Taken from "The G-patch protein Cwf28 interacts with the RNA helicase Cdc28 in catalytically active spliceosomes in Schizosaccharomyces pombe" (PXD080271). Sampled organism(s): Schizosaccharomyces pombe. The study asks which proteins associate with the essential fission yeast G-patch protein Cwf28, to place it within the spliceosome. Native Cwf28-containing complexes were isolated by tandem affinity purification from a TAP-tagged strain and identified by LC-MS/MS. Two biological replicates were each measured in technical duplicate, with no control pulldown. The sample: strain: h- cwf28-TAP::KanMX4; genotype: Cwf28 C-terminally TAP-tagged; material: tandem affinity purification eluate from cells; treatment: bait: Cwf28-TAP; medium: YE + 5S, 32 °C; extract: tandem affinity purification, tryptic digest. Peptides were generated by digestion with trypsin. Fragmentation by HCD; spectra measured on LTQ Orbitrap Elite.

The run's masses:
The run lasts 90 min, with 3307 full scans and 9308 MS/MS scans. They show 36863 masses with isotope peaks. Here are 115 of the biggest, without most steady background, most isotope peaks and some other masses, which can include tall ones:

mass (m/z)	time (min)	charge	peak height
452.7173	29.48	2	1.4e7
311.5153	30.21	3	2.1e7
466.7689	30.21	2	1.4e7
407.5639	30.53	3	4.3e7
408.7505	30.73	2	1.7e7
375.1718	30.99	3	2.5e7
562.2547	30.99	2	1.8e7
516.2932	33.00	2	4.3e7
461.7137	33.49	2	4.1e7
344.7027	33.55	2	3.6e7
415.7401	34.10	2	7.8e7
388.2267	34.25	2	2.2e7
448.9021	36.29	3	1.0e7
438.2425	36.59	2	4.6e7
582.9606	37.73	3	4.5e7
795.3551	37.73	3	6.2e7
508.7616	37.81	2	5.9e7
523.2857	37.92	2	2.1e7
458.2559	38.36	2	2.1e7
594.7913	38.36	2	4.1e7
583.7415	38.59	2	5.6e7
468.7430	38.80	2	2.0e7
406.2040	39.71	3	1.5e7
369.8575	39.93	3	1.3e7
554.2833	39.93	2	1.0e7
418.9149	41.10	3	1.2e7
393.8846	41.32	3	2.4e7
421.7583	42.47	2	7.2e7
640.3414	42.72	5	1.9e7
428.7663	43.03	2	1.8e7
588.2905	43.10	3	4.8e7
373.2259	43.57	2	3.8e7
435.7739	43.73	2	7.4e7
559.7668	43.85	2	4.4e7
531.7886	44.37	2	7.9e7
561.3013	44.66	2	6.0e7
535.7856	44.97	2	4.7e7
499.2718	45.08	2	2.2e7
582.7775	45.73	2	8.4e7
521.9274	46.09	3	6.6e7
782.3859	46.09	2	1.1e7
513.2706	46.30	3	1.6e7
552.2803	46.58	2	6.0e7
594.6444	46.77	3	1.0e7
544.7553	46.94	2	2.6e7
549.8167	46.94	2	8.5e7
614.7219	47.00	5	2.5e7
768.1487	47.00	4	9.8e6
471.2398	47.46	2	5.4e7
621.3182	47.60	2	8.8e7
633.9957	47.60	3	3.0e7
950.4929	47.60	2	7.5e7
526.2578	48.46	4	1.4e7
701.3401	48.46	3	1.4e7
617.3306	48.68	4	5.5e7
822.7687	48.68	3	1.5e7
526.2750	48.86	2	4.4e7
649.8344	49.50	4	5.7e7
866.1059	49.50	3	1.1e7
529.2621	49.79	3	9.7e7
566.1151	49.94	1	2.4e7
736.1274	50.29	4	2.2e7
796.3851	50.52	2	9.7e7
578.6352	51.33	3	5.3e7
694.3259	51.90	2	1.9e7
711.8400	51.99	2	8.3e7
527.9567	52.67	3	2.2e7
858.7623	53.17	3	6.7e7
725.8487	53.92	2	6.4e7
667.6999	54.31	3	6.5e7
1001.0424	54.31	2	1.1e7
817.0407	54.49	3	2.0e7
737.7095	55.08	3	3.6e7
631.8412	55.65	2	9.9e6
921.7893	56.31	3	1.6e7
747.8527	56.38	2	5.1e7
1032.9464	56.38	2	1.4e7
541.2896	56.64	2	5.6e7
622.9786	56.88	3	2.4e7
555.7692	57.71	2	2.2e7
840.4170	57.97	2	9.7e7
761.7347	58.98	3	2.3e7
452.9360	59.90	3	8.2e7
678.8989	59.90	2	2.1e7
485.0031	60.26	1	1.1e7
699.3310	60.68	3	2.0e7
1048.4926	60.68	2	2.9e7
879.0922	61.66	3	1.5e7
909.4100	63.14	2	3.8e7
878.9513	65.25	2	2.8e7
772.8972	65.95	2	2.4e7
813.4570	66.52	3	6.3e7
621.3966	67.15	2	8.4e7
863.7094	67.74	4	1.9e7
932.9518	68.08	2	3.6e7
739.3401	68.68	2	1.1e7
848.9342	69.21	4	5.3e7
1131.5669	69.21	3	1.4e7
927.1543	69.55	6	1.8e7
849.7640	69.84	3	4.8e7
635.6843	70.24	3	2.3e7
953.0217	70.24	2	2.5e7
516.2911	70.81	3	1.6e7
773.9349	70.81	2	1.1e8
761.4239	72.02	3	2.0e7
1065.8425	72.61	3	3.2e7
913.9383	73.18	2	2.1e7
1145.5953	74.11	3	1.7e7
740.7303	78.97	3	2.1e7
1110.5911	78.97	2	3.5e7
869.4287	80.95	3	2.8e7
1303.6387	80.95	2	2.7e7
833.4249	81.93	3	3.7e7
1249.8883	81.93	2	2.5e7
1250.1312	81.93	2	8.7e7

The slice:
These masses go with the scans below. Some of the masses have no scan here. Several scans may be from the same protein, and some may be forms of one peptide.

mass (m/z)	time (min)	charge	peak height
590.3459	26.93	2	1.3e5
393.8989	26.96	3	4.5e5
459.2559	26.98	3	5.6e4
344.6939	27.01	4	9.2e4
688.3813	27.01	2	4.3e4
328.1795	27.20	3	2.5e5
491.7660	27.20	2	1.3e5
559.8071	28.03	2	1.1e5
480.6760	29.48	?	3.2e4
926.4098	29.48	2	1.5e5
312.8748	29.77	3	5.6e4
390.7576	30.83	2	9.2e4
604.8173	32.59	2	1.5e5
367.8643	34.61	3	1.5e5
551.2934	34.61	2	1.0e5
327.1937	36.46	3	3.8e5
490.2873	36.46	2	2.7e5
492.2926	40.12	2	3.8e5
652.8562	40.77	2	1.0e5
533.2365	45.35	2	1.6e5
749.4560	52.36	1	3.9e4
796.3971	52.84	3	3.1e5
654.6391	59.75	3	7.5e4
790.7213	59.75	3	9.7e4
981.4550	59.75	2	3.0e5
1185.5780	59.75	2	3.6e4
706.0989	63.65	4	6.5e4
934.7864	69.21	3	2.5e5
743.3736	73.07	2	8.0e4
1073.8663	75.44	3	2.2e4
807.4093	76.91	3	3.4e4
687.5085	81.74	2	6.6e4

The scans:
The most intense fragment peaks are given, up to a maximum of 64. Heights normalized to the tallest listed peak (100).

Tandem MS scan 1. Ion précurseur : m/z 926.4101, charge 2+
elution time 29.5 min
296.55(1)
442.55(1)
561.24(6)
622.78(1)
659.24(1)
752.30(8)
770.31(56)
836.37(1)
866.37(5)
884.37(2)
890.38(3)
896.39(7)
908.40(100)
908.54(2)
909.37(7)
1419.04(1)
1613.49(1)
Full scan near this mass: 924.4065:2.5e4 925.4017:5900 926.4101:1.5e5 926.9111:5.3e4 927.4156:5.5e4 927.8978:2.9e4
Ions assigned: no assignments
Interpretation: no confident match

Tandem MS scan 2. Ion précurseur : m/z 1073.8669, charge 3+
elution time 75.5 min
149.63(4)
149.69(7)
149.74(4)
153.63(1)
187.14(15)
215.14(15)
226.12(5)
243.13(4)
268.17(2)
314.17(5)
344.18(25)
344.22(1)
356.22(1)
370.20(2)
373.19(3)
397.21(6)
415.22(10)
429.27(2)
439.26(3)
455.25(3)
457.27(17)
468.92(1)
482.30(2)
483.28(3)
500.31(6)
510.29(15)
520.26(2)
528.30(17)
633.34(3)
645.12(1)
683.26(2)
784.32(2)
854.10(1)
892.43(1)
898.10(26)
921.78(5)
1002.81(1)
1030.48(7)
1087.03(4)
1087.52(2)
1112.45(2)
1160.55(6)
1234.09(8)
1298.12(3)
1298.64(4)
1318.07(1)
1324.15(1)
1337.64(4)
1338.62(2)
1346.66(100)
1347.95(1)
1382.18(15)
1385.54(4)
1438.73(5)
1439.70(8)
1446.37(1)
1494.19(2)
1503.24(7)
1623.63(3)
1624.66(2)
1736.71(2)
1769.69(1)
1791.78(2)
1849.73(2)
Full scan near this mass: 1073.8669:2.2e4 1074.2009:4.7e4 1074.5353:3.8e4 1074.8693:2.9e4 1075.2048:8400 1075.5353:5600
Ions assigned:
683.26	y6
784.32	y7
1112.45	y10
1385.54	y13
1623.63	y15
1736.71	y16
1030.48	y19(2+)
1087.03	y20(2+)
1160.55	y21(2+)
1234.09	y22(2+)
1298.12	y23(2+)
1346.66	y24(2+)
1382.18	y25(2+)
1438.73	y26(2+)
1503.24	y27(2+)
215.14	b2
344.18	b3
457.27	b4
528.30	b5
1337.64	y24-H2O(2+)
439.26	b4-H2O
510.29	b5-H2O
187.14	a2
429.27	a4
500.31	a5
226.12	internal-PQ
243.13	internal-IE
314.17	internal-ELA
356.22	internal-IEL
373.19	internal-PQF
520.26	internal-PQFF
633.34	internal-PQFFL
Interpretation: TIELAPQFFLPLLITHGTDDNVTC[+57.0215]SDSSK, almost certain, 99%
Protein: Putative monoglyceride lipase (mgl1, O94305)

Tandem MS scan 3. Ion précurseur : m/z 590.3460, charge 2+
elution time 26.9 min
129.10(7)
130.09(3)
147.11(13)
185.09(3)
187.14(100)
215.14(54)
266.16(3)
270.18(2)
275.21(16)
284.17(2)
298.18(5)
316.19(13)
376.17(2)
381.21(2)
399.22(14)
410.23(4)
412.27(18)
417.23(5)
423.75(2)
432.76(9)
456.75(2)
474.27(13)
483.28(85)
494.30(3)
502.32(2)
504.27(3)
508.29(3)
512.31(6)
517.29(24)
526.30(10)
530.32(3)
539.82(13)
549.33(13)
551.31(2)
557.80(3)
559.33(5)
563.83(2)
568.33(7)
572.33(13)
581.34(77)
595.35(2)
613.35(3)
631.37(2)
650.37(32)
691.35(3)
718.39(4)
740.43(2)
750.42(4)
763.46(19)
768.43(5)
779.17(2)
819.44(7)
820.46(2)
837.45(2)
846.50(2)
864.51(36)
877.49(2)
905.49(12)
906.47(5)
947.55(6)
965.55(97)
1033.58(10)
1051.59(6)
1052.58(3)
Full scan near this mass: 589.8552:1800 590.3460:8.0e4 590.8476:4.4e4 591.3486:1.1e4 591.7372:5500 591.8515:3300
Ions assigned:
147.11	y1
275.21	y2
412.27	y3
549.33	y4
650.37	y5
763.46	y6
864.51	y7
432.76	y7(2+)
965.55	y8
483.28	y8(2+)
539.82	y9(2+)
215.14	b2
316.19	b3
417.23	b4
530.32	b5
631.37	b6
768.43	b7
905.49	b8
1033.58	b9
517.29	b9(2+)
129.10	y1-H2O
130.09	y1-NH3
846.50	y7-H2O
423.75	y7-H2O(2+)
947.55	y8-H2O
474.27	y8-H2O(2+)
298.18	b3-H2O
399.22	b4-H2O
512.31	b5-H2O
613.35	b6-H2O
750.42	b7-H2O
508.29	b9-H2O(2+)
187.14	a2
740.43	a7
877.49	a8
581.34	parent-H2O(2+)
266.16	internal-HK
376.17	internal-THH
504.27	internal-THHK
Interpretation: TLTTLTHHKK, almost certain, 99%
Protein: Pre-mRNA-splicing factor prp5 (prp5, O13615)

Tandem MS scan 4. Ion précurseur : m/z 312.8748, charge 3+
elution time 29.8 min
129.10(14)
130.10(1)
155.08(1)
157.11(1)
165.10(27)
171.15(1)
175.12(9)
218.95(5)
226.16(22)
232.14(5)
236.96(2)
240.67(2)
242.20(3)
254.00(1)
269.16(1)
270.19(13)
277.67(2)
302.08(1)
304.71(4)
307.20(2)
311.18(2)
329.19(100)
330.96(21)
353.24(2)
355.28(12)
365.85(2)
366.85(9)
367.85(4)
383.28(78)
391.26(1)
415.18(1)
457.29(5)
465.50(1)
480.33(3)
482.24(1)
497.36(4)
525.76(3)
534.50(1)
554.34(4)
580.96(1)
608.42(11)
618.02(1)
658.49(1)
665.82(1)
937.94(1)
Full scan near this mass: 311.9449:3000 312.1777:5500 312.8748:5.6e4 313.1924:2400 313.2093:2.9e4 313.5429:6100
Ions assigned:
175.12	y1
232.14	y2
329.19	y3
165.10	y3(2+)
457.29	y4
554.34	y5
277.67	y5(2+)
270.19	b2
383.28	b3
480.33	b4
240.67	b4(2+)
608.42	b5
304.71	b5(2+)
353.24	b6(2+)
157.11	y1-H2O
311.18	y3-H2O
269.16	y5-NH3(2+)
242.20	a2
355.28	a3
307.20	parent-NH3(3+)
155.08	internal-PG
226.16	internal-PK
Interpretation: RILPKPGR, almost certain, 99%
Protein: Small ribosomal subunit protein eS7 (rps7, Q10101)

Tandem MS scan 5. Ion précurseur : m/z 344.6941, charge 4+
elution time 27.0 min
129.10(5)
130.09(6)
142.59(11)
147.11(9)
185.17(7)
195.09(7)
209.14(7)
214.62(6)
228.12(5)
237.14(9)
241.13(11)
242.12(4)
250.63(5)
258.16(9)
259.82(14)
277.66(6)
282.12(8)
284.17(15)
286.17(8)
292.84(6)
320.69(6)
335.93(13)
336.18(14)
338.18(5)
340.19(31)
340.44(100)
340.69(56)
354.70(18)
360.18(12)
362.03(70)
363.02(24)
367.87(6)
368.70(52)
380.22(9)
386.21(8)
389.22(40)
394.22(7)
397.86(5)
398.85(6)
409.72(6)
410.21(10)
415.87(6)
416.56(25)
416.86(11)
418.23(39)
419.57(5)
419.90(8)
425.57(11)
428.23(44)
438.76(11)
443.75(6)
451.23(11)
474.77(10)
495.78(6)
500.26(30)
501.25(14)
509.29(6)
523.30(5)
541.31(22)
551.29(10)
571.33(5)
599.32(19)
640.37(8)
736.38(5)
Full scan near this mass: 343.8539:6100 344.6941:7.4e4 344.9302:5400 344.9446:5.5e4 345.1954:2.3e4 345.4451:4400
Ions assigned:
147.11	y1
284.17	y2
142.59	y2(2+)
428.23	y4
214.62	y4(2+)
541.31	y5
640.37	y6
320.69	y6(2+)
389.22	y7(2+)
259.82	y7(3+)
438.76	y8(2+)
292.84	y8(3+)
495.78	y9(2+)
425.57	y11(3+)
258.16	b2
386.21	b3
500.26	b4
250.63	b4(2+)
599.32	b5
736.38	b6
368.70	b6(2+)
418.23	b7(2+)
474.77	b8(2+)
129.10	y1-H2O
130.09	y1-NH3
410.21	y4-H2O
523.30	y5-H2O
380.22	y7-H2O(2+)
551.29	y10-NH3(2+)
241.13	b2-NH3
242.12	b4-NH3(2+)
360.18	b6-NH3(2+)
409.72	b7-NH3(2+)
509.29	b9-H2O(2+)
571.33	a5
340.19	parent-H2O(4+)
340.44	parent-NH3(4+)
195.09	internal-GH
209.14	internal-VH-CO
237.14	internal-VH
282.12	internal-SGH
340.69	parent-NH3(4+) isotope
Interpretation: TRQNVHVLSGHK, almost certain, 99%
Protein: Pre-mRNA-splicing factor prp5 (prp5, O13615)

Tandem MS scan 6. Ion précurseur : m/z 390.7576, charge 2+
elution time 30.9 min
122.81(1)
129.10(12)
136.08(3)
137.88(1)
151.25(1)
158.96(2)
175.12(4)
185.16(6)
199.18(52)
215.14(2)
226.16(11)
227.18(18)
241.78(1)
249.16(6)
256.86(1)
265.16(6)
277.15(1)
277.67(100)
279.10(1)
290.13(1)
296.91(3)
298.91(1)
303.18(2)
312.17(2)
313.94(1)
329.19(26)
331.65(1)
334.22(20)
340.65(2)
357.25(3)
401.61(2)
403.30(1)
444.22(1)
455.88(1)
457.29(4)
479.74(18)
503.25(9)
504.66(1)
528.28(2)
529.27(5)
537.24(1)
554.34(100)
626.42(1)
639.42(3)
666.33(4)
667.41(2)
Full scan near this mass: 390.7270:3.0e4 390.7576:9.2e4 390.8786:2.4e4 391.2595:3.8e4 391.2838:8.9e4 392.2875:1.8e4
Against scan 4, this peptide measures about 156.10 Da lighter. The peaks in common include scan 4's y1, y3, y4, y5 and y5(2+). Shifted by that mass: scan 4's b3 to 227.18 (b2 here).
Ions assigned:
175.12	y1
329.19	y3
457.29	y4
554.34	y5
277.67	y5(2+)
334.22	y6(2+)
227.18	b2
312.17	y3-NH3
199.18	a2
226.16	internal-PK
Interpretation: ILPKPGR, almost certain, 99%
Protein: Small ribosomal subunit protein eS7 (rps7, Q10101)

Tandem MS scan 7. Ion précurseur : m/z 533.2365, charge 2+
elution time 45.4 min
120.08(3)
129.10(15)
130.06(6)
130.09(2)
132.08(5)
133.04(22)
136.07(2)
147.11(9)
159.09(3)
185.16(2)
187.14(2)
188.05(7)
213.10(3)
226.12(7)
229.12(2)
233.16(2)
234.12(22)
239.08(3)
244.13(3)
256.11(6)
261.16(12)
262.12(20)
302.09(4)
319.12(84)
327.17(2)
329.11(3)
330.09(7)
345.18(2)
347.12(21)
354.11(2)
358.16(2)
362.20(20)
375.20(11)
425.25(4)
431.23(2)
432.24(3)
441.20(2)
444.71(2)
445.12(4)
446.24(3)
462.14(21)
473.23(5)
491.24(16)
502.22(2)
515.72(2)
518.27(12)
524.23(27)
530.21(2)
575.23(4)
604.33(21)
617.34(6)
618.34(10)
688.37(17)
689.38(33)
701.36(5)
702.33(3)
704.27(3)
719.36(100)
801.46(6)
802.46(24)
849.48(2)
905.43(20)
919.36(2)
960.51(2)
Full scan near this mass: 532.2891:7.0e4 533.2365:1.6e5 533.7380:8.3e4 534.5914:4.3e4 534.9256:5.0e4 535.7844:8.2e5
Ions assigned:
147.11	y1
261.16	y2
362.20	y3
491.24	y4
604.33	y5
719.36	y6
905.43	y7
347.12	b2
462.14	b3
575.23	b4
704.27	b5
919.36	b7
129.10	y1-H2O
130.09	y1-NH3
244.13	y2-NH3
345.18	y3-NH3
473.23	y4-H2O
702.33	y6-NH3
444.71	y7-NH3(2+)
329.11	b2-H2O
133.04	a1
319.12	a2
524.23	parent-H2O(2+)
229.12	internal-DL
358.16	internal-DLE
159.09	imm. W
Interpretation: C[+57.0215]WDLETNK, almost certain, 99%
Protein: Pre-mRNA-splicing factor prp5 (prp5, O13615)

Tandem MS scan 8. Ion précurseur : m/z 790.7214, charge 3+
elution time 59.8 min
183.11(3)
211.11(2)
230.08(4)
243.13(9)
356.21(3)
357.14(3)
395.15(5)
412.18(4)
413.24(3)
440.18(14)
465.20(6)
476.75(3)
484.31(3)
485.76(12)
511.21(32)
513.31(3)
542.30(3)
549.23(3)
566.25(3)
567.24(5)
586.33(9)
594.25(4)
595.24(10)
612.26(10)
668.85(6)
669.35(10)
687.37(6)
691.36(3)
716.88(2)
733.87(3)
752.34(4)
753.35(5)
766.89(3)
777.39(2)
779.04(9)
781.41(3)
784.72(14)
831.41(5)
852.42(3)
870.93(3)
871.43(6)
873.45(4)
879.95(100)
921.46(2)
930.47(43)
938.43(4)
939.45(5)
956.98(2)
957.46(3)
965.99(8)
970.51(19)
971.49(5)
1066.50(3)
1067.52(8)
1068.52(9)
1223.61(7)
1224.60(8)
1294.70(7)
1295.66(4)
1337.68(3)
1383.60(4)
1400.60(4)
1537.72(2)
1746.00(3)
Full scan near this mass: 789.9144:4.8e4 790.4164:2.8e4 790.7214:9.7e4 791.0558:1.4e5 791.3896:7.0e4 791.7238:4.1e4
Ions assigned:
586.33	y5
687.37	y6
873.45	y7
970.51	y8
485.76	y8(2+)
542.30	y9(2+)
1294.70	y11
766.89	y13(2+)
831.41	y14(2+)
879.95	y15(2+)
930.47	y16(2+)
965.99	y17(2+)
211.11	b2
440.18	b4
511.21	b5
612.26	b6
476.75	y8-H2O(2+)
870.93	y15-H2O(2+)
871.43	y15-NH3(2+)
921.46	y16-H2O(2+)
956.98	y17-H2O(2+)
957.46	y17-NH3(2+)
594.25	b6-H2O
595.24	b6-NH3
1383.60	b13-NH3
183.11	a2
412.18	a4
784.72	parent-H2O(3+)
230.08	internal-DN
465.20	internal-PETH
Interpretation: [-17.0265]-QVDNATPETHPNLPWTPSNLR, almost certain, 99%
Protein: Pre-mRNA-splicing factor prp5 (prp5, O13615)

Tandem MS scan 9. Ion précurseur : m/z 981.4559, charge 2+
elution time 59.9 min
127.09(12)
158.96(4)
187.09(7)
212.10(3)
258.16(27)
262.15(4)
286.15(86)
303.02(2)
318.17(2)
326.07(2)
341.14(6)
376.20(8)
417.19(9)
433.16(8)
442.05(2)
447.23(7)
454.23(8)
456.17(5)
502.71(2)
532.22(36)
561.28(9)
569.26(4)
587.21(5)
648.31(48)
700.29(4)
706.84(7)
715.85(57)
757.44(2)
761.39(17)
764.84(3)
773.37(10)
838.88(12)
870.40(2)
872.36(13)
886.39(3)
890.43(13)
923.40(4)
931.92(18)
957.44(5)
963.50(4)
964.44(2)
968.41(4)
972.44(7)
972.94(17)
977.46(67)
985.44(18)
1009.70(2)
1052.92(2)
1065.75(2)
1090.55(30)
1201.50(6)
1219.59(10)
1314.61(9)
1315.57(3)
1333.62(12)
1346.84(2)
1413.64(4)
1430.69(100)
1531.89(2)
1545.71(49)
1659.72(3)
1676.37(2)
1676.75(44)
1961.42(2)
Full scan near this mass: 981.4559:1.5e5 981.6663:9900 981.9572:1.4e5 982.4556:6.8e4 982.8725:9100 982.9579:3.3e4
Ions assigned:
262.15	y2
376.20	y3
447.23	y4
561.28	y5
648.31	y6
761.39	y7
890.43	y8
977.46	y9
1090.55	y10
1219.59	y11
1333.62	y12
1430.69	y13
715.85	y13(2+)
1545.71	y14
773.37	y14(2+)
1676.75	y15
838.88	y15(2+)
931.92	y16(2+)
286.15	b2
417.19	b3
532.22	b4
872.36	b7
985.44	b8
1314.61	b11
706.84	y13-H2O(2+)
764.84	y14-NH3(2+)
1659.72	y15-NH3
923.40	y16-NH3(2+)
968.41	b8-NH3
258.16	a2
972.44	parent-H2O(2+)
972.94	parent-NH3(2+)
212.10	internal-PN
341.14	internal-PNE
433.16	internal-WMD
454.23	internal-PNEI
456.17	internal-DPNE
Interpretation: VWMDPNEISEISNANSR, almost certain, 99%
Protein: Large ribosomal subunit protein eL19A (rpl1901, P05734) (or a close relative)

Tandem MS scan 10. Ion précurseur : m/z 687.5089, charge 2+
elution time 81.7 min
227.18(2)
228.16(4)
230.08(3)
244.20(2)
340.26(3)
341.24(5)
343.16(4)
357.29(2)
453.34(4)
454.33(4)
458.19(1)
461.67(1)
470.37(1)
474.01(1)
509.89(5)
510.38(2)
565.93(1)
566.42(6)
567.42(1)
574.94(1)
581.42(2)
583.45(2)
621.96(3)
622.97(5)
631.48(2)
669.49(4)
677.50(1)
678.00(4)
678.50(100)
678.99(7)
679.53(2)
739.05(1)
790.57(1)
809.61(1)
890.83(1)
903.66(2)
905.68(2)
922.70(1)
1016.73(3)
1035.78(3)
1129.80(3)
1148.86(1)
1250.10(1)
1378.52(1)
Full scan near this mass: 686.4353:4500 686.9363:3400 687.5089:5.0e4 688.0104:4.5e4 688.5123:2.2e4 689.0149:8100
Ions assigned: no assignments
Interpretation: unassigned

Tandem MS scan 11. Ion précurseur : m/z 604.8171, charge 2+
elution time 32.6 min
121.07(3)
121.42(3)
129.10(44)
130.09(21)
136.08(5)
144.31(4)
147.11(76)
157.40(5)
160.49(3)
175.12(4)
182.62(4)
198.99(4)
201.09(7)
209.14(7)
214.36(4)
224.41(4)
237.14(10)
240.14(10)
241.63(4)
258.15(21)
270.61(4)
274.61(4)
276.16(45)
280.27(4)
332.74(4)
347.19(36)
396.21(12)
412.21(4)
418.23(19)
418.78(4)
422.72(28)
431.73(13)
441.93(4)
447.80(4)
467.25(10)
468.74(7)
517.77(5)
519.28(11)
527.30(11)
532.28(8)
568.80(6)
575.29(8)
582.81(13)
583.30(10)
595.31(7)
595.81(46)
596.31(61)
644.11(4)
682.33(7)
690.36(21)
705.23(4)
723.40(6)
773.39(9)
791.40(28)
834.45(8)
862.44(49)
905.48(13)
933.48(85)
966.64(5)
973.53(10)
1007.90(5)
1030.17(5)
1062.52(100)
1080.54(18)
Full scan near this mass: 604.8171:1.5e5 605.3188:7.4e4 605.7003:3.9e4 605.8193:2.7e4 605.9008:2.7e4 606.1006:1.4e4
Ions assigned:
147.11	y1
276.16	y2
347.19	y3
418.23	y4
519.28	y5
682.33	y6
527.30	b4
690.36	b5
791.40	b6
396.21	b6(2+)
862.44	b7
431.73	b7(2+)
933.48	b8
467.25	b8(2+)
1062.52	b9
129.10	y1-H2O
130.09	y1-NH3
258.15	y2-H2O
905.48	y8-H2O
773.39	b6-H2O
422.72	b7-H2O(2+)
834.45	a7
595.81	parent-H2O(2+)
596.31	parent-NH3(2+)
201.09	internal-AE
136.08	imm. Y
Interpretation: REQLYTAAEK, about even, 50% or REQIYTAAEK, about even, 50%
Leucine and isoleucine cannot be told apart here.
Protein: Large ribosomal subunit protein eL19A (rpl1901, P05734) (or a close relative)

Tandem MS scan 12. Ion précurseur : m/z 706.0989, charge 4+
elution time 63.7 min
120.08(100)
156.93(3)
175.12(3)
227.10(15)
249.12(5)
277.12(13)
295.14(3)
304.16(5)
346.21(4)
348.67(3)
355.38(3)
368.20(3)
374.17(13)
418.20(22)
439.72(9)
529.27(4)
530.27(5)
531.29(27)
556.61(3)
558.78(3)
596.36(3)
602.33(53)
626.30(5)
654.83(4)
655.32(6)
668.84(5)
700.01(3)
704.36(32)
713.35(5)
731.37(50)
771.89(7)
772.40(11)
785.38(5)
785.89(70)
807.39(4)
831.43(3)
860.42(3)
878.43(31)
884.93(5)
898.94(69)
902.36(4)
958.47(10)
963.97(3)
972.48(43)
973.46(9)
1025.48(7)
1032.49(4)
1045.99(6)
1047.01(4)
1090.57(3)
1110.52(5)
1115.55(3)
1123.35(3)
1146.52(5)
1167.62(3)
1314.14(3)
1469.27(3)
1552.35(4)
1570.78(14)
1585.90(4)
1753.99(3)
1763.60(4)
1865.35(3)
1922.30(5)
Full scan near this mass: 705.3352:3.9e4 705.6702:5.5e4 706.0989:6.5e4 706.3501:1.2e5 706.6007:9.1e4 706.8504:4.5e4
Ions assigned:
175.12	y1
304.16	y2
418.20	y3
531.29	y4
602.33	y5
731.37	y6
878.43	y7
439.72	y7(2+)
626.30	y10(2+)
346.21	b3
596.36	b5
668.84	b12(2+)
704.36	b13(2+)
1570.78	b14
785.89	b14(2+)
556.61	b15(3+)
898.94	b16(2+)
972.48	b17(2+)
1110.52	b19(2+)
713.35	y6-H2O
860.42	y7-H2O
227.10	internal-PE
249.12	internal-EF-CO
277.12	internal-EF
295.14	internal-FF
374.17	internal-PEF
120.08	imm. F
Interpretation: VVFIHGFGEHVNAYPEFFEALNER, almost certain, 99%
Protein: Putative monoglyceride lipase (mgl1, O94305)

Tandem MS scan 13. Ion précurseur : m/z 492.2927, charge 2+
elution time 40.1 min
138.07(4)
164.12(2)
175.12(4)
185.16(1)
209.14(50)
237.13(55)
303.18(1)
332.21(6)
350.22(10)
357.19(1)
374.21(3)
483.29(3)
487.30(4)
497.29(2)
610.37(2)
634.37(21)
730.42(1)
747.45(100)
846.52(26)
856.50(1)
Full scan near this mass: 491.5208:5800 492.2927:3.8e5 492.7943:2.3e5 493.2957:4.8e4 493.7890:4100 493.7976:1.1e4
Ions assigned:
175.12	y1
303.18	y2
374.21	y3
487.30	y4
634.37	y5
747.45	y6
846.52	y7
237.13	b2
350.22	b3
497.29	b4
610.37	b5
357.19	y3-NH3
730.42	y6-NH3
332.21	b3-H2O
209.14	a2
483.29	parent-H2O(2+)
Interpretation: HVIFIAQR, almost certain, 99%
Protein: Small ribosomal subunit protein eS7 (rps7, Q10101)

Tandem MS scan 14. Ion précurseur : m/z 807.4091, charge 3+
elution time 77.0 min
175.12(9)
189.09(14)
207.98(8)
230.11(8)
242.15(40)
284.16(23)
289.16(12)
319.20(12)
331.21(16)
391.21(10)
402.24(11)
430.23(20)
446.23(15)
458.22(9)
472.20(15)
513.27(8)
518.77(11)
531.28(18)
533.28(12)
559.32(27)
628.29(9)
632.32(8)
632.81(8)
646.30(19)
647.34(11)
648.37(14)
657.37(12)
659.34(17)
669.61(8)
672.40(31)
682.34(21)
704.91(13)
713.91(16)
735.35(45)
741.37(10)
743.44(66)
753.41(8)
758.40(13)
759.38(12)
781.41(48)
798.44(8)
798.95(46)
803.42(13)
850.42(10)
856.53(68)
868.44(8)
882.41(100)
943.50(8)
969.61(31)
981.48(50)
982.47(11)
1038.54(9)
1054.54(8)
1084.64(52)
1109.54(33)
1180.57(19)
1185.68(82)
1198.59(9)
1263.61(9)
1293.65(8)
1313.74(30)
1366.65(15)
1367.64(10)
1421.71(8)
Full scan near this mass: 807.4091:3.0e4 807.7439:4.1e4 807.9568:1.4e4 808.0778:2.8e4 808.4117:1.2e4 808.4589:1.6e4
Ions assigned:
175.12	y1
289.16	y2
402.24	y3
533.28	y4
735.35	y6
882.41	y7
981.48	y8
1109.54	y9
242.15	b2
472.20	b4
682.34	b6
781.41	b7
868.44	b8
1054.54	b10
1198.59	b12
850.42	b8-H2O
1180.57	b12-H2O
1293.65	b13-H2O
1421.71	b14-H2O
753.41	a7
Interpretation: LQDDPLVSSVGSLQVFSDMLNR, almost certain, 99%
Protein: Putative monoglyceride lipase (mgl1, O94305)

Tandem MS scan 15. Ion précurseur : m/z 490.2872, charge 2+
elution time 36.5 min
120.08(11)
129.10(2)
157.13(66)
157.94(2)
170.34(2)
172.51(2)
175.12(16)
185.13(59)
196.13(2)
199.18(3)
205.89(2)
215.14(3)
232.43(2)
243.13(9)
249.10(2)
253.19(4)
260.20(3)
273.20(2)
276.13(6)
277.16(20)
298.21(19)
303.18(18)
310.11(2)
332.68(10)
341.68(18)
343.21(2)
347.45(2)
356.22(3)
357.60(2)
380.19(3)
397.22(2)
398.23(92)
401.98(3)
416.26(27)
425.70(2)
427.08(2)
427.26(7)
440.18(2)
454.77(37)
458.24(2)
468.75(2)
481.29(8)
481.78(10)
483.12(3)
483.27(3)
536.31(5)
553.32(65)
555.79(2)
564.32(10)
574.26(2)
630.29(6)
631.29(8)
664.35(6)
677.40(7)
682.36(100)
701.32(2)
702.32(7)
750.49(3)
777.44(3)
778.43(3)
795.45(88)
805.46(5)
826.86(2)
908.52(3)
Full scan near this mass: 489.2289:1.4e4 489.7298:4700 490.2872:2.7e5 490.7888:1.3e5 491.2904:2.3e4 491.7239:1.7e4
Ions assigned:
175.12	y1
303.18	y2
416.26	y3
553.32	y4
277.16	y4(2+)
682.36	y5
341.68	y5(2+)
795.45	y6
398.23	y6(2+)
908.52	y7
454.77	y7(2+)
185.13	b2
298.21	b3
427.26	b4
564.32	b5
677.40	b6
805.46	b7
664.35	y5-H2O
332.68	y5-H2O(2+)
777.44	y6-H2O
778.43	y6-NH3
157.13	a2
481.29	parent-H2O(2+)
215.14	internal-IE-CO
243.13	internal-IE
356.22	internal-LIE
Interpretation: ALIEHIQR, almost certain, 99%
Protein: Large ribosomal subunit protein eL19A (rpl1901, P05734) (or a close relative)

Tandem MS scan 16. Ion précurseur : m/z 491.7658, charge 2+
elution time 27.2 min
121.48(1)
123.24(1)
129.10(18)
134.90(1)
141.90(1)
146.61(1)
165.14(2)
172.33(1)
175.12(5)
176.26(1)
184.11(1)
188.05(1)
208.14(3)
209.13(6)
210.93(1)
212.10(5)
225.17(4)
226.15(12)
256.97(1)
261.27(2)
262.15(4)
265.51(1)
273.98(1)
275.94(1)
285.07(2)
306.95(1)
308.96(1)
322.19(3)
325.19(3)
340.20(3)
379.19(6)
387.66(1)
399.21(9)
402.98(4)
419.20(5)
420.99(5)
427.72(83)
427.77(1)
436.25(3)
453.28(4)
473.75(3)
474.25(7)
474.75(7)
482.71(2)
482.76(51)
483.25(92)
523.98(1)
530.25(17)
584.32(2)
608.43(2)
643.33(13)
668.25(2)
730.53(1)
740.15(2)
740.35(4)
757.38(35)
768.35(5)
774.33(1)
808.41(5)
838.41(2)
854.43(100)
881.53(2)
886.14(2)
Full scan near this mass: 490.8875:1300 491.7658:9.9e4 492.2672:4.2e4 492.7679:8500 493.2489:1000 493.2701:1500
Ions assigned:
175.12	y1
262.15	y2
399.21	y3
530.25	y4
643.33	y5
757.38	y6
379.19	y6(2+)
854.43	y7
427.72	y7(2+)
226.15	b2
340.20	b3
453.28	b4
584.32	b5
808.41	b7
740.35	y6-NH3
419.20	y7-NH3(2+)
208.14	b2-H2O
209.13	b2-NH3
322.19	b3-H2O
436.25	b4-NH3
482.76	parent-H2O(2+)
483.25	parent-NH3(2+)
212.10	internal-PN
325.19	internal-PNL
Interpretation: KPNLMHSR, almost certain, 99%
Protein: Large ribosomal subunit protein eL19A (rpl1901, P05734) (or a close relative)

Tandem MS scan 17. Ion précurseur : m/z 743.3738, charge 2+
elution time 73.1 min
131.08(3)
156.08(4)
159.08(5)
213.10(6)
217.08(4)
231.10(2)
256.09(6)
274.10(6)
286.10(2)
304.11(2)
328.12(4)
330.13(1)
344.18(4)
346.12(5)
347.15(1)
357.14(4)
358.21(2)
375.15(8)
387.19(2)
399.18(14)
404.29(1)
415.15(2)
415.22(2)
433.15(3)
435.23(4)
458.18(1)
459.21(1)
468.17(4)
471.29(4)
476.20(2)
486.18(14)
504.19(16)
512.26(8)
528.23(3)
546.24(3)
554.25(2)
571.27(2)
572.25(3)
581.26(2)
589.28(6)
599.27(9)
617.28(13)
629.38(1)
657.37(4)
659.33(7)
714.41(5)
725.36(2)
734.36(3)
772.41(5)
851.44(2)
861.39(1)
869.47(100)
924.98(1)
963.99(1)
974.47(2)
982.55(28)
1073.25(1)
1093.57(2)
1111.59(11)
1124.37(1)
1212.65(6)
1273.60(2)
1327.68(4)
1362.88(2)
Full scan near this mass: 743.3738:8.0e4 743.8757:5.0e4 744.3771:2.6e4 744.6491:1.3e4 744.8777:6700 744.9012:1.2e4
Ions assigned:
156.08	y1
213.10	y2
399.18	y3
512.26	y4
659.33	y5
772.41	y6
869.47	y7
435.23	y7(2+)
982.55	y8
1111.59	y9
1212.65	y10
1327.68	y11
159.08	b2
274.10	b3
375.15	b4
504.19	b5
617.28	b6
974.47	b9
256.09	b3-H2O
357.14	b4-H2O
486.18	b5-H2O
599.27	b6-H2O
131.08	a2
347.15	a4
476.20	a5
589.28	a6
734.36	parent-H2O(2+)
217.08	internal-DT
231.10	internal-TE
286.10	internal-SDT-H2O
304.11	internal-SDT
328.12	internal-DTE-H2O
344.18	internal-TEL
346.12	internal-DTE
358.21	internal-PLF
433.15	internal-SDTE
459.21	internal-DTEL
471.29	internal-LPLF
657.37	internal-PLFLW
Interpretation: ASDTELPLFLWGH, almost certain, 99%
Protein: Putative monoglyceride lipase (mgl1, O94305)

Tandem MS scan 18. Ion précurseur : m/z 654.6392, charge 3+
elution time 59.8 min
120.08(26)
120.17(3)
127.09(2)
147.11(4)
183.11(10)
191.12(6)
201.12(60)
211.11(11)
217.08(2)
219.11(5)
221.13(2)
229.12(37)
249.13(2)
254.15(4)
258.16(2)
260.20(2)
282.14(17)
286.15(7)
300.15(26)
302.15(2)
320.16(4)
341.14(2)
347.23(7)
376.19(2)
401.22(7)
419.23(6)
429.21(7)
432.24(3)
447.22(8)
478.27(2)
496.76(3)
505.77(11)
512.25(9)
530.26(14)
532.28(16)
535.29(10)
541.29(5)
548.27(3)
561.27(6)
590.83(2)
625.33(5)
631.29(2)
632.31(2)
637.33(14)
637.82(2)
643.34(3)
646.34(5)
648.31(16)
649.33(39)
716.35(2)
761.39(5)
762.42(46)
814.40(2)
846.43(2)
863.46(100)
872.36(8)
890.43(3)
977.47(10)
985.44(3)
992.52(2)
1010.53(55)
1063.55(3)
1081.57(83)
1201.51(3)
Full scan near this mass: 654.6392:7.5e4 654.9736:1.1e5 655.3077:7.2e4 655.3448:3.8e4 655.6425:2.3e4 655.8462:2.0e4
The same neutral mass as scan 9, in a different charge state and at about the same time. Recurring here: that scan's b8, y3, y4, y5, y6, y7, y8 and y9.
Ions assigned:
376.19	y3
447.22	y4
561.27	y5
648.31	y6
761.39	y7
890.43	y8
977.47	y9
286.15	b2
872.36	b7
985.44	b8
1201.51	b10
429.21	y4-H2O
631.29	y6-NH3
258.16	a2
Interpretation: VWMDPNEISEISNANSR, highly likely, 90%
Protein: Large ribosomal subunit protein eL19A (rpl1901, P05734) (or a close relative)
Looks chimeric with: EVAFTINGMSLK (2+, m/z 655.35): y1 147.11, b2 229.12, y2 260.20, b3 300.15, y3 347.23, y4 478.27, y5 535.29, b5 548.27, y6 649.33, y7 762.42, y8 863.46, y9 1010.53, y10 1081.57

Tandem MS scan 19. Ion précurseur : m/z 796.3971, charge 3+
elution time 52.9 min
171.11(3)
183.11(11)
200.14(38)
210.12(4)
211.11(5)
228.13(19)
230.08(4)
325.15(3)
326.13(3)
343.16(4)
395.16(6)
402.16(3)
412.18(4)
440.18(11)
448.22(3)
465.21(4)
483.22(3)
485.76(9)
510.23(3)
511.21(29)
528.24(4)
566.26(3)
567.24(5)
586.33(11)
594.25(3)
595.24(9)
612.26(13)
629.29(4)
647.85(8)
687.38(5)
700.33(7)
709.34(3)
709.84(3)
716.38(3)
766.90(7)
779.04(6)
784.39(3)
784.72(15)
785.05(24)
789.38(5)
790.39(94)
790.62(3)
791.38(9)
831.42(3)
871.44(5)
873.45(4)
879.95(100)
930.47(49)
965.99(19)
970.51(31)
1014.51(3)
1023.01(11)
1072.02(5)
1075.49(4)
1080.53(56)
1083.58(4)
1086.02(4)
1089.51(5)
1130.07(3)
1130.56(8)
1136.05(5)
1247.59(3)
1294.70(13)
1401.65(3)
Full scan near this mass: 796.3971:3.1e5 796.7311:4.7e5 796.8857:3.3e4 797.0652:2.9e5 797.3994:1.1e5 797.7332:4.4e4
Compared with scan 8, this peptide measures about 17.03 Da heavier. Recurring here: that scan's y8, y8(2+), y11, y13(2+), y14(2+), y15(2+), y16(2+) and y17(2+). Moved by the same mass: scan 8's b2 to 228.13, b5 to 528.24, b6 to 629.29.
Ions assigned:
586.33	y5
687.38	y6
873.45	y7
970.51	y8
485.76	y8(2+)
1083.58	y9
1294.70	y11
647.85	y11(2+)
716.38	y12(2+)
766.90	y13(2+)
831.42	y14(2+)
879.95	y15(2+)
930.47	y16(2+)
965.99	y17(2+)
1023.01	y18(2+)
1080.53	y19(2+)
1130.07	y20(2+)
228.13	b2
343.16	b3
528.24	b5
629.29	b6
709.34	b13(2+)
871.44	y15-NH3(2+)
1014.51	y18-NH3(2+)
1072.02	y19-NH3(2+)
210.12	b2-H2O
211.11	b2-NH3
325.15	b3-H2O
326.13	b3-NH3
440.18	b4-NH3
510.23	b5-H2O
511.21	b5-NH3
612.26	b6-NH3
1075.49	b10-H2O
700.33	b13-H2O(2+)
200.14	a2
790.39	parent-H2O(3+)
230.08	internal-DN
402.16	internal-DNAT
465.21	internal-PETH
709.84	b13(2+) isotope
Interpretation: QVDNATPETHPNLPWTPSNLR, almost certain, 99%
Protein: Pre-mRNA-splicing factor prp5 (prp5, O13615)

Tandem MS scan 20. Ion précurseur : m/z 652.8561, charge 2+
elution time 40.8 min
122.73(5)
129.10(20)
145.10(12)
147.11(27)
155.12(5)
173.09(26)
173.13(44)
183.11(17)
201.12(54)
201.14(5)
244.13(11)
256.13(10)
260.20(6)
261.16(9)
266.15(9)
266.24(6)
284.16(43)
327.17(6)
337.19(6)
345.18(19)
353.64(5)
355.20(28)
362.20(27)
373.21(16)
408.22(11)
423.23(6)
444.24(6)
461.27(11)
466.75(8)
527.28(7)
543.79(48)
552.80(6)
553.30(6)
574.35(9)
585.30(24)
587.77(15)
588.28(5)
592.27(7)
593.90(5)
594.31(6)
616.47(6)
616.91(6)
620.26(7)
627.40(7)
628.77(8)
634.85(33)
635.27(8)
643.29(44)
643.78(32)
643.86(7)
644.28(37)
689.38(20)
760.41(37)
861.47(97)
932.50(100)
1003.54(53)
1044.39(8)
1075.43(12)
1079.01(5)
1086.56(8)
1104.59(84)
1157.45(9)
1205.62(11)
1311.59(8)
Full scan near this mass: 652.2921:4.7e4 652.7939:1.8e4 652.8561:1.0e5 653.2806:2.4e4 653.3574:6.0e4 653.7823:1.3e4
Ions assigned:
147.11	y1
261.16	y2
362.20	y3
461.27	y4
574.35	y5
689.38	y6
760.41	y7
861.47	y8
932.50	y9
466.75	y9(2+)
1003.54	y10
1104.59	y11
552.80	y11(2+)
1205.62	y12
201.12	b2
373.21	b4
444.24	b5
129.10	y1-H2O
244.13	y2-NH3
345.18	y3-NH3
1086.56	y11-H2O
543.79	y11-H2O(2+)
594.31	y12-H2O(2+)
183.11	b2-H2O
284.16	b3-H2O
355.20	b4-H2O
527.28	b6-H2O
173.13	a2
643.86	parent-H2O(2+)
145.10	internal-TA-CO
173.09	internal-TA
553.30	y11(2+) isotope
Interpretation: VTTAATADIVTNK, almost certain, 99%
Protein: Putative monoglyceride lipase (mgl1, O94305)

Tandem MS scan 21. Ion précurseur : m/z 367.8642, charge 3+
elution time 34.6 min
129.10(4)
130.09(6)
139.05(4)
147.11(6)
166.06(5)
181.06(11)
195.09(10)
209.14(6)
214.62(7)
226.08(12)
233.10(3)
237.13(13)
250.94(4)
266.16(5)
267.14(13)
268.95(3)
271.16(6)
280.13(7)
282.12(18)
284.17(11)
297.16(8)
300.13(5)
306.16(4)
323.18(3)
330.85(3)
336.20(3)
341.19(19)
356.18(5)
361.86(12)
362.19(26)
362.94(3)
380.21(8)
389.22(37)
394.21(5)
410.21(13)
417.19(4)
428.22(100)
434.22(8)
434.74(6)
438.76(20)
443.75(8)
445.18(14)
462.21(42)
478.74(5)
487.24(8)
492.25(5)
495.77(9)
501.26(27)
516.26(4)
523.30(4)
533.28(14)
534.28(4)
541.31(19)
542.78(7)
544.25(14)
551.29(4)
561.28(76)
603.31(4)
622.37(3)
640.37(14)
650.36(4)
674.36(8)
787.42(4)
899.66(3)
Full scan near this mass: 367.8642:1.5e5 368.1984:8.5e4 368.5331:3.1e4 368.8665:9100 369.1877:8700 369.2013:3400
Relative to scan 5, this peptide measures about 274.18 Da lighter. Shared peaks include that scan's y2, y4, y4(2+), y5, y6, y7(2+), y8(2+) and y9(2+). Shifted by that mass: scan 5's b4 to 226.08 (b2 here), b6 to 462.21 (b4 here).
Ions assigned:
147.11	y1
284.17	y2
341.19	y3
428.22	y4
214.62	y4(2+)
541.31	y5
271.16	y5(2+)
640.37	y6
389.22	y7(2+)
438.76	y8(2+)
495.77	y9(2+)
330.85	y9(3+)
226.08	b2
462.21	b4
561.28	b5
674.36	b6
129.10	y1-H2O
130.09	y1-NH3
266.16	y2-H2O
267.14	y2-NH3
323.18	y3-H2O
410.21	y4-H2O
523.30	y5-H2O
622.37	y6-H2O
380.21	y7-H2O(2+)
445.18	b4-NH3
544.25	b5-NH3
297.16	a3
434.22	a4
533.28	a5
361.86	parent-H2O(3+)
362.19	parent-NH3(3+)
551.29	parent(2+)
195.09	internal-GH
209.14	internal-VH-CO
237.13	internal-VH
282.12	internal-SGH
336.20	internal-VHV
Interpretation: [-17.0265]-QNVHVLSGHK, almost certain, 99%
Protein: Pre-mRNA-splicing factor prp5 (prp5, O13615)

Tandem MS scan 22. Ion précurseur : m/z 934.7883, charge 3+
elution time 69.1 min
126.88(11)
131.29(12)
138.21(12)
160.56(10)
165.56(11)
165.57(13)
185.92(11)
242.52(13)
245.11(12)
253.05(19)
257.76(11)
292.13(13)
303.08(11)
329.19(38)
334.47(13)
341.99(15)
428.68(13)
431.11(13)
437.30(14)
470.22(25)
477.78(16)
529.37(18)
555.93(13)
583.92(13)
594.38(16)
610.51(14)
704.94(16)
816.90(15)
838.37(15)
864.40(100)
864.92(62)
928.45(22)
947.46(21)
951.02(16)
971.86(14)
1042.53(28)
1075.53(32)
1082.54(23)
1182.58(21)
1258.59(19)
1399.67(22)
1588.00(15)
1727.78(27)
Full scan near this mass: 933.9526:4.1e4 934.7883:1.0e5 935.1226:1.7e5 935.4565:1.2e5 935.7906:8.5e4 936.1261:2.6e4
Ions assigned:
1042.53	y10
1258.59	y12
1727.78	y17
864.40	y17(2+)
928.45	y18(2+)
292.13	b2
947.46	b8
1075.53	b9
245.11	y2-NH3
1182.58	y23-H2O(2+)
470.22	internal-PGSLD
Interpretation: YQELQSVVQPGSLDSEAGIFASSFDK, about even, 60% or something unlisted, about even, 40%
Protein: Pre-mRNA-splicing factor prp5 (prp5, O13615), if the peptide is right

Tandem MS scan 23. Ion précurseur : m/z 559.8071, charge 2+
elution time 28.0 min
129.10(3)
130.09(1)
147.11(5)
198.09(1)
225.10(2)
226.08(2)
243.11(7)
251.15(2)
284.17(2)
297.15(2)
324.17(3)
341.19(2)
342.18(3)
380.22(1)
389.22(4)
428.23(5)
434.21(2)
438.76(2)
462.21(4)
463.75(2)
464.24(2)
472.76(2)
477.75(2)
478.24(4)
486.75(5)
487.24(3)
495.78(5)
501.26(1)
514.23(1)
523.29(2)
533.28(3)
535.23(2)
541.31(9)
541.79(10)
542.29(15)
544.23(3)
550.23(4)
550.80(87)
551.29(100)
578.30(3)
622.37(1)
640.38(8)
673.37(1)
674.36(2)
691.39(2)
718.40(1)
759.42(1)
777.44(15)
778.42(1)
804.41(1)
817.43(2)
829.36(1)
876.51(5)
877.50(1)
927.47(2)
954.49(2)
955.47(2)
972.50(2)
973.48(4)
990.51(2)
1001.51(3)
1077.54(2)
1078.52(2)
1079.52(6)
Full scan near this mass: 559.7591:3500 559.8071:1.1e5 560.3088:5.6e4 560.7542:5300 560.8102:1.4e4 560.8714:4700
Relative to scan 21, this peptide measures about 17.03 Da heavier. The peaks in common include that scan's y2, y3, y4, y5, y6, y7(2+), y8(2+) and y9(2+). Moved by the same mass: that scan's b2 to 243.11, b5 to 578.30, b6 to 691.39.
Ions assigned:
147.11	y1
284.17	y2
341.19	y3
428.23	y4
541.31	y5
640.38	y6
777.44	y7
389.22	y7(2+)
876.51	y8
438.76	y8(2+)
495.78	y9(2+)
243.11	b2
342.18	b3
578.30	b5
691.39	b6
778.42	b7
972.50	b9
486.75	b9(2+)
129.10	y1-H2O
130.09	y1-NH3
523.29	y5-H2O
622.37	y6-H2O
759.42	y7-H2O
380.22	y7-H2O(2+)
225.10	b2-H2O
226.08	b2-NH3
324.17	b3-H2O
462.21	b4-NH3
673.37	b6-H2O
674.36	b6-NH3
817.43	b8-H2O
954.49	b9-H2O
955.47	b9-NH3
477.75	b9-H2O(2+)
478.24	b9-NH3(2+)
550.80	parent-H2O(2+)
551.29	parent-NH3(2+)
Interpretation: QNVHVLSGHK, almost certain, 99%
Protein: Pre-mRNA-splicing factor prp5 (prp5, O13615)

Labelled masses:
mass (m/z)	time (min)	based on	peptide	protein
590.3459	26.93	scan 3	TLTTLTHHKK	prp5
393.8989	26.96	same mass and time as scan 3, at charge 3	TLTTLTHHKK	prp5
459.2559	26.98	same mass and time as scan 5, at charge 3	TRQNVHVLSGHK	prp5
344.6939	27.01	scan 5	TRQNVHVLSGHK	prp5
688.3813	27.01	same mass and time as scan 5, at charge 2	TRQNVHVLSGHK	prp5
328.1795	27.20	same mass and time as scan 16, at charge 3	KPNLMHSR	rpl1901 (or a close relative)
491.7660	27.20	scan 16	KPNLMHSR	rpl1901 (or a close relative)
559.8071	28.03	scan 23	QNVHVLSGHK	prp5
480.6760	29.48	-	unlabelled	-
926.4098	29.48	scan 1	unlabelled	-
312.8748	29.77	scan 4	RILPKPGR	rps7
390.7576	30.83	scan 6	ILPKPGR	rps7
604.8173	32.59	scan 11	REQLYTAAEK (I or L uncertain)	rpl1901 (or a close relative)
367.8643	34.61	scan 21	[-17.0265]-QNVHVLSGHK	prp5
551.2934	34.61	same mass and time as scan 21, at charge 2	[-17.0265]-QNVHVLSGHK	prp5
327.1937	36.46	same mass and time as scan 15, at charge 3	ALIEHIQR	rpl1901 (or a close relative)
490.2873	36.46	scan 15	ALIEHIQR	rpl1901 (or a close relative)
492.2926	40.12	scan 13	HVIFIAQR	rps7
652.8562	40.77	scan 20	VTTAATADIVTNK	mgl1
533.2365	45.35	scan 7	C[+57.0215]WDLETNK	prp5
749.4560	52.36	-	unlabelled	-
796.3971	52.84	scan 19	QVDNATPETHPNLPWTPSNLR	prp5
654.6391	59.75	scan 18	VWMDPNEISEISNANSR	rpl1901 (or a close relative)
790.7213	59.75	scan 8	[-17.0265]-QVDNATPETHPNLPWTPSNLR	prp5
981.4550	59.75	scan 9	VWMDPNEISEISNANSR	rpl1901 (or a close relative)
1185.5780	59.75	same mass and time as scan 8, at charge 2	[-17.0265]-QVDNATPETHPNLPWTPSNLR	prp5
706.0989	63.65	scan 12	VVFIHGFGEHVNAYPEFFEALNER	mgl1
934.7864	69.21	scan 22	YQELQSVVQPGSLDSEAGIFASSFDK (uncertain)	prp5, if the peptide is right
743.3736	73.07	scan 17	ASDTELPLFLWGH	mgl1
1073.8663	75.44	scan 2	TIELAPQFFLPLLITHGTDDNVTC[+57.0215]SDSSK	mgl1
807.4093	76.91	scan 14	LQDDPLVSSVGSLQVFSDMLNR	mgl1
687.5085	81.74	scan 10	unlabelled	-

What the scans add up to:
- Scans 2, 12, 14, 17 and 20: 5 peptides of Putative monoglyceride lipase (mgl1, O94305). These scans cover residues 20-43, 86-98, 175-196, 200-228 and 366-378 of its 378 residues.
- Scans 3, 5, 7, 8, 19, 21 and 23: 5 peptides of Pre-mRNA-splicing factor prp5 (prp5, O13615). These scans cover residues 231-238, 278-289, 323-332 and 450-470 of its 473 residues. Scan 22 may belong here too.
- Scans 4, 6 and 13: 3 peptides of Small ribosomal subunit protein eS7 (rps7, Q10101). These scans cover residues 91-106 of its 195 residues.
- Scans 9, 11, 15, 16 and 18: 4 peptides of Large ribosomal subunit protein eL19A (rpl1901, P05734). These scans cover residues 22-38, 53-60, 137-144 and 181-190 of its 193 residues. Each could also come from a close relative.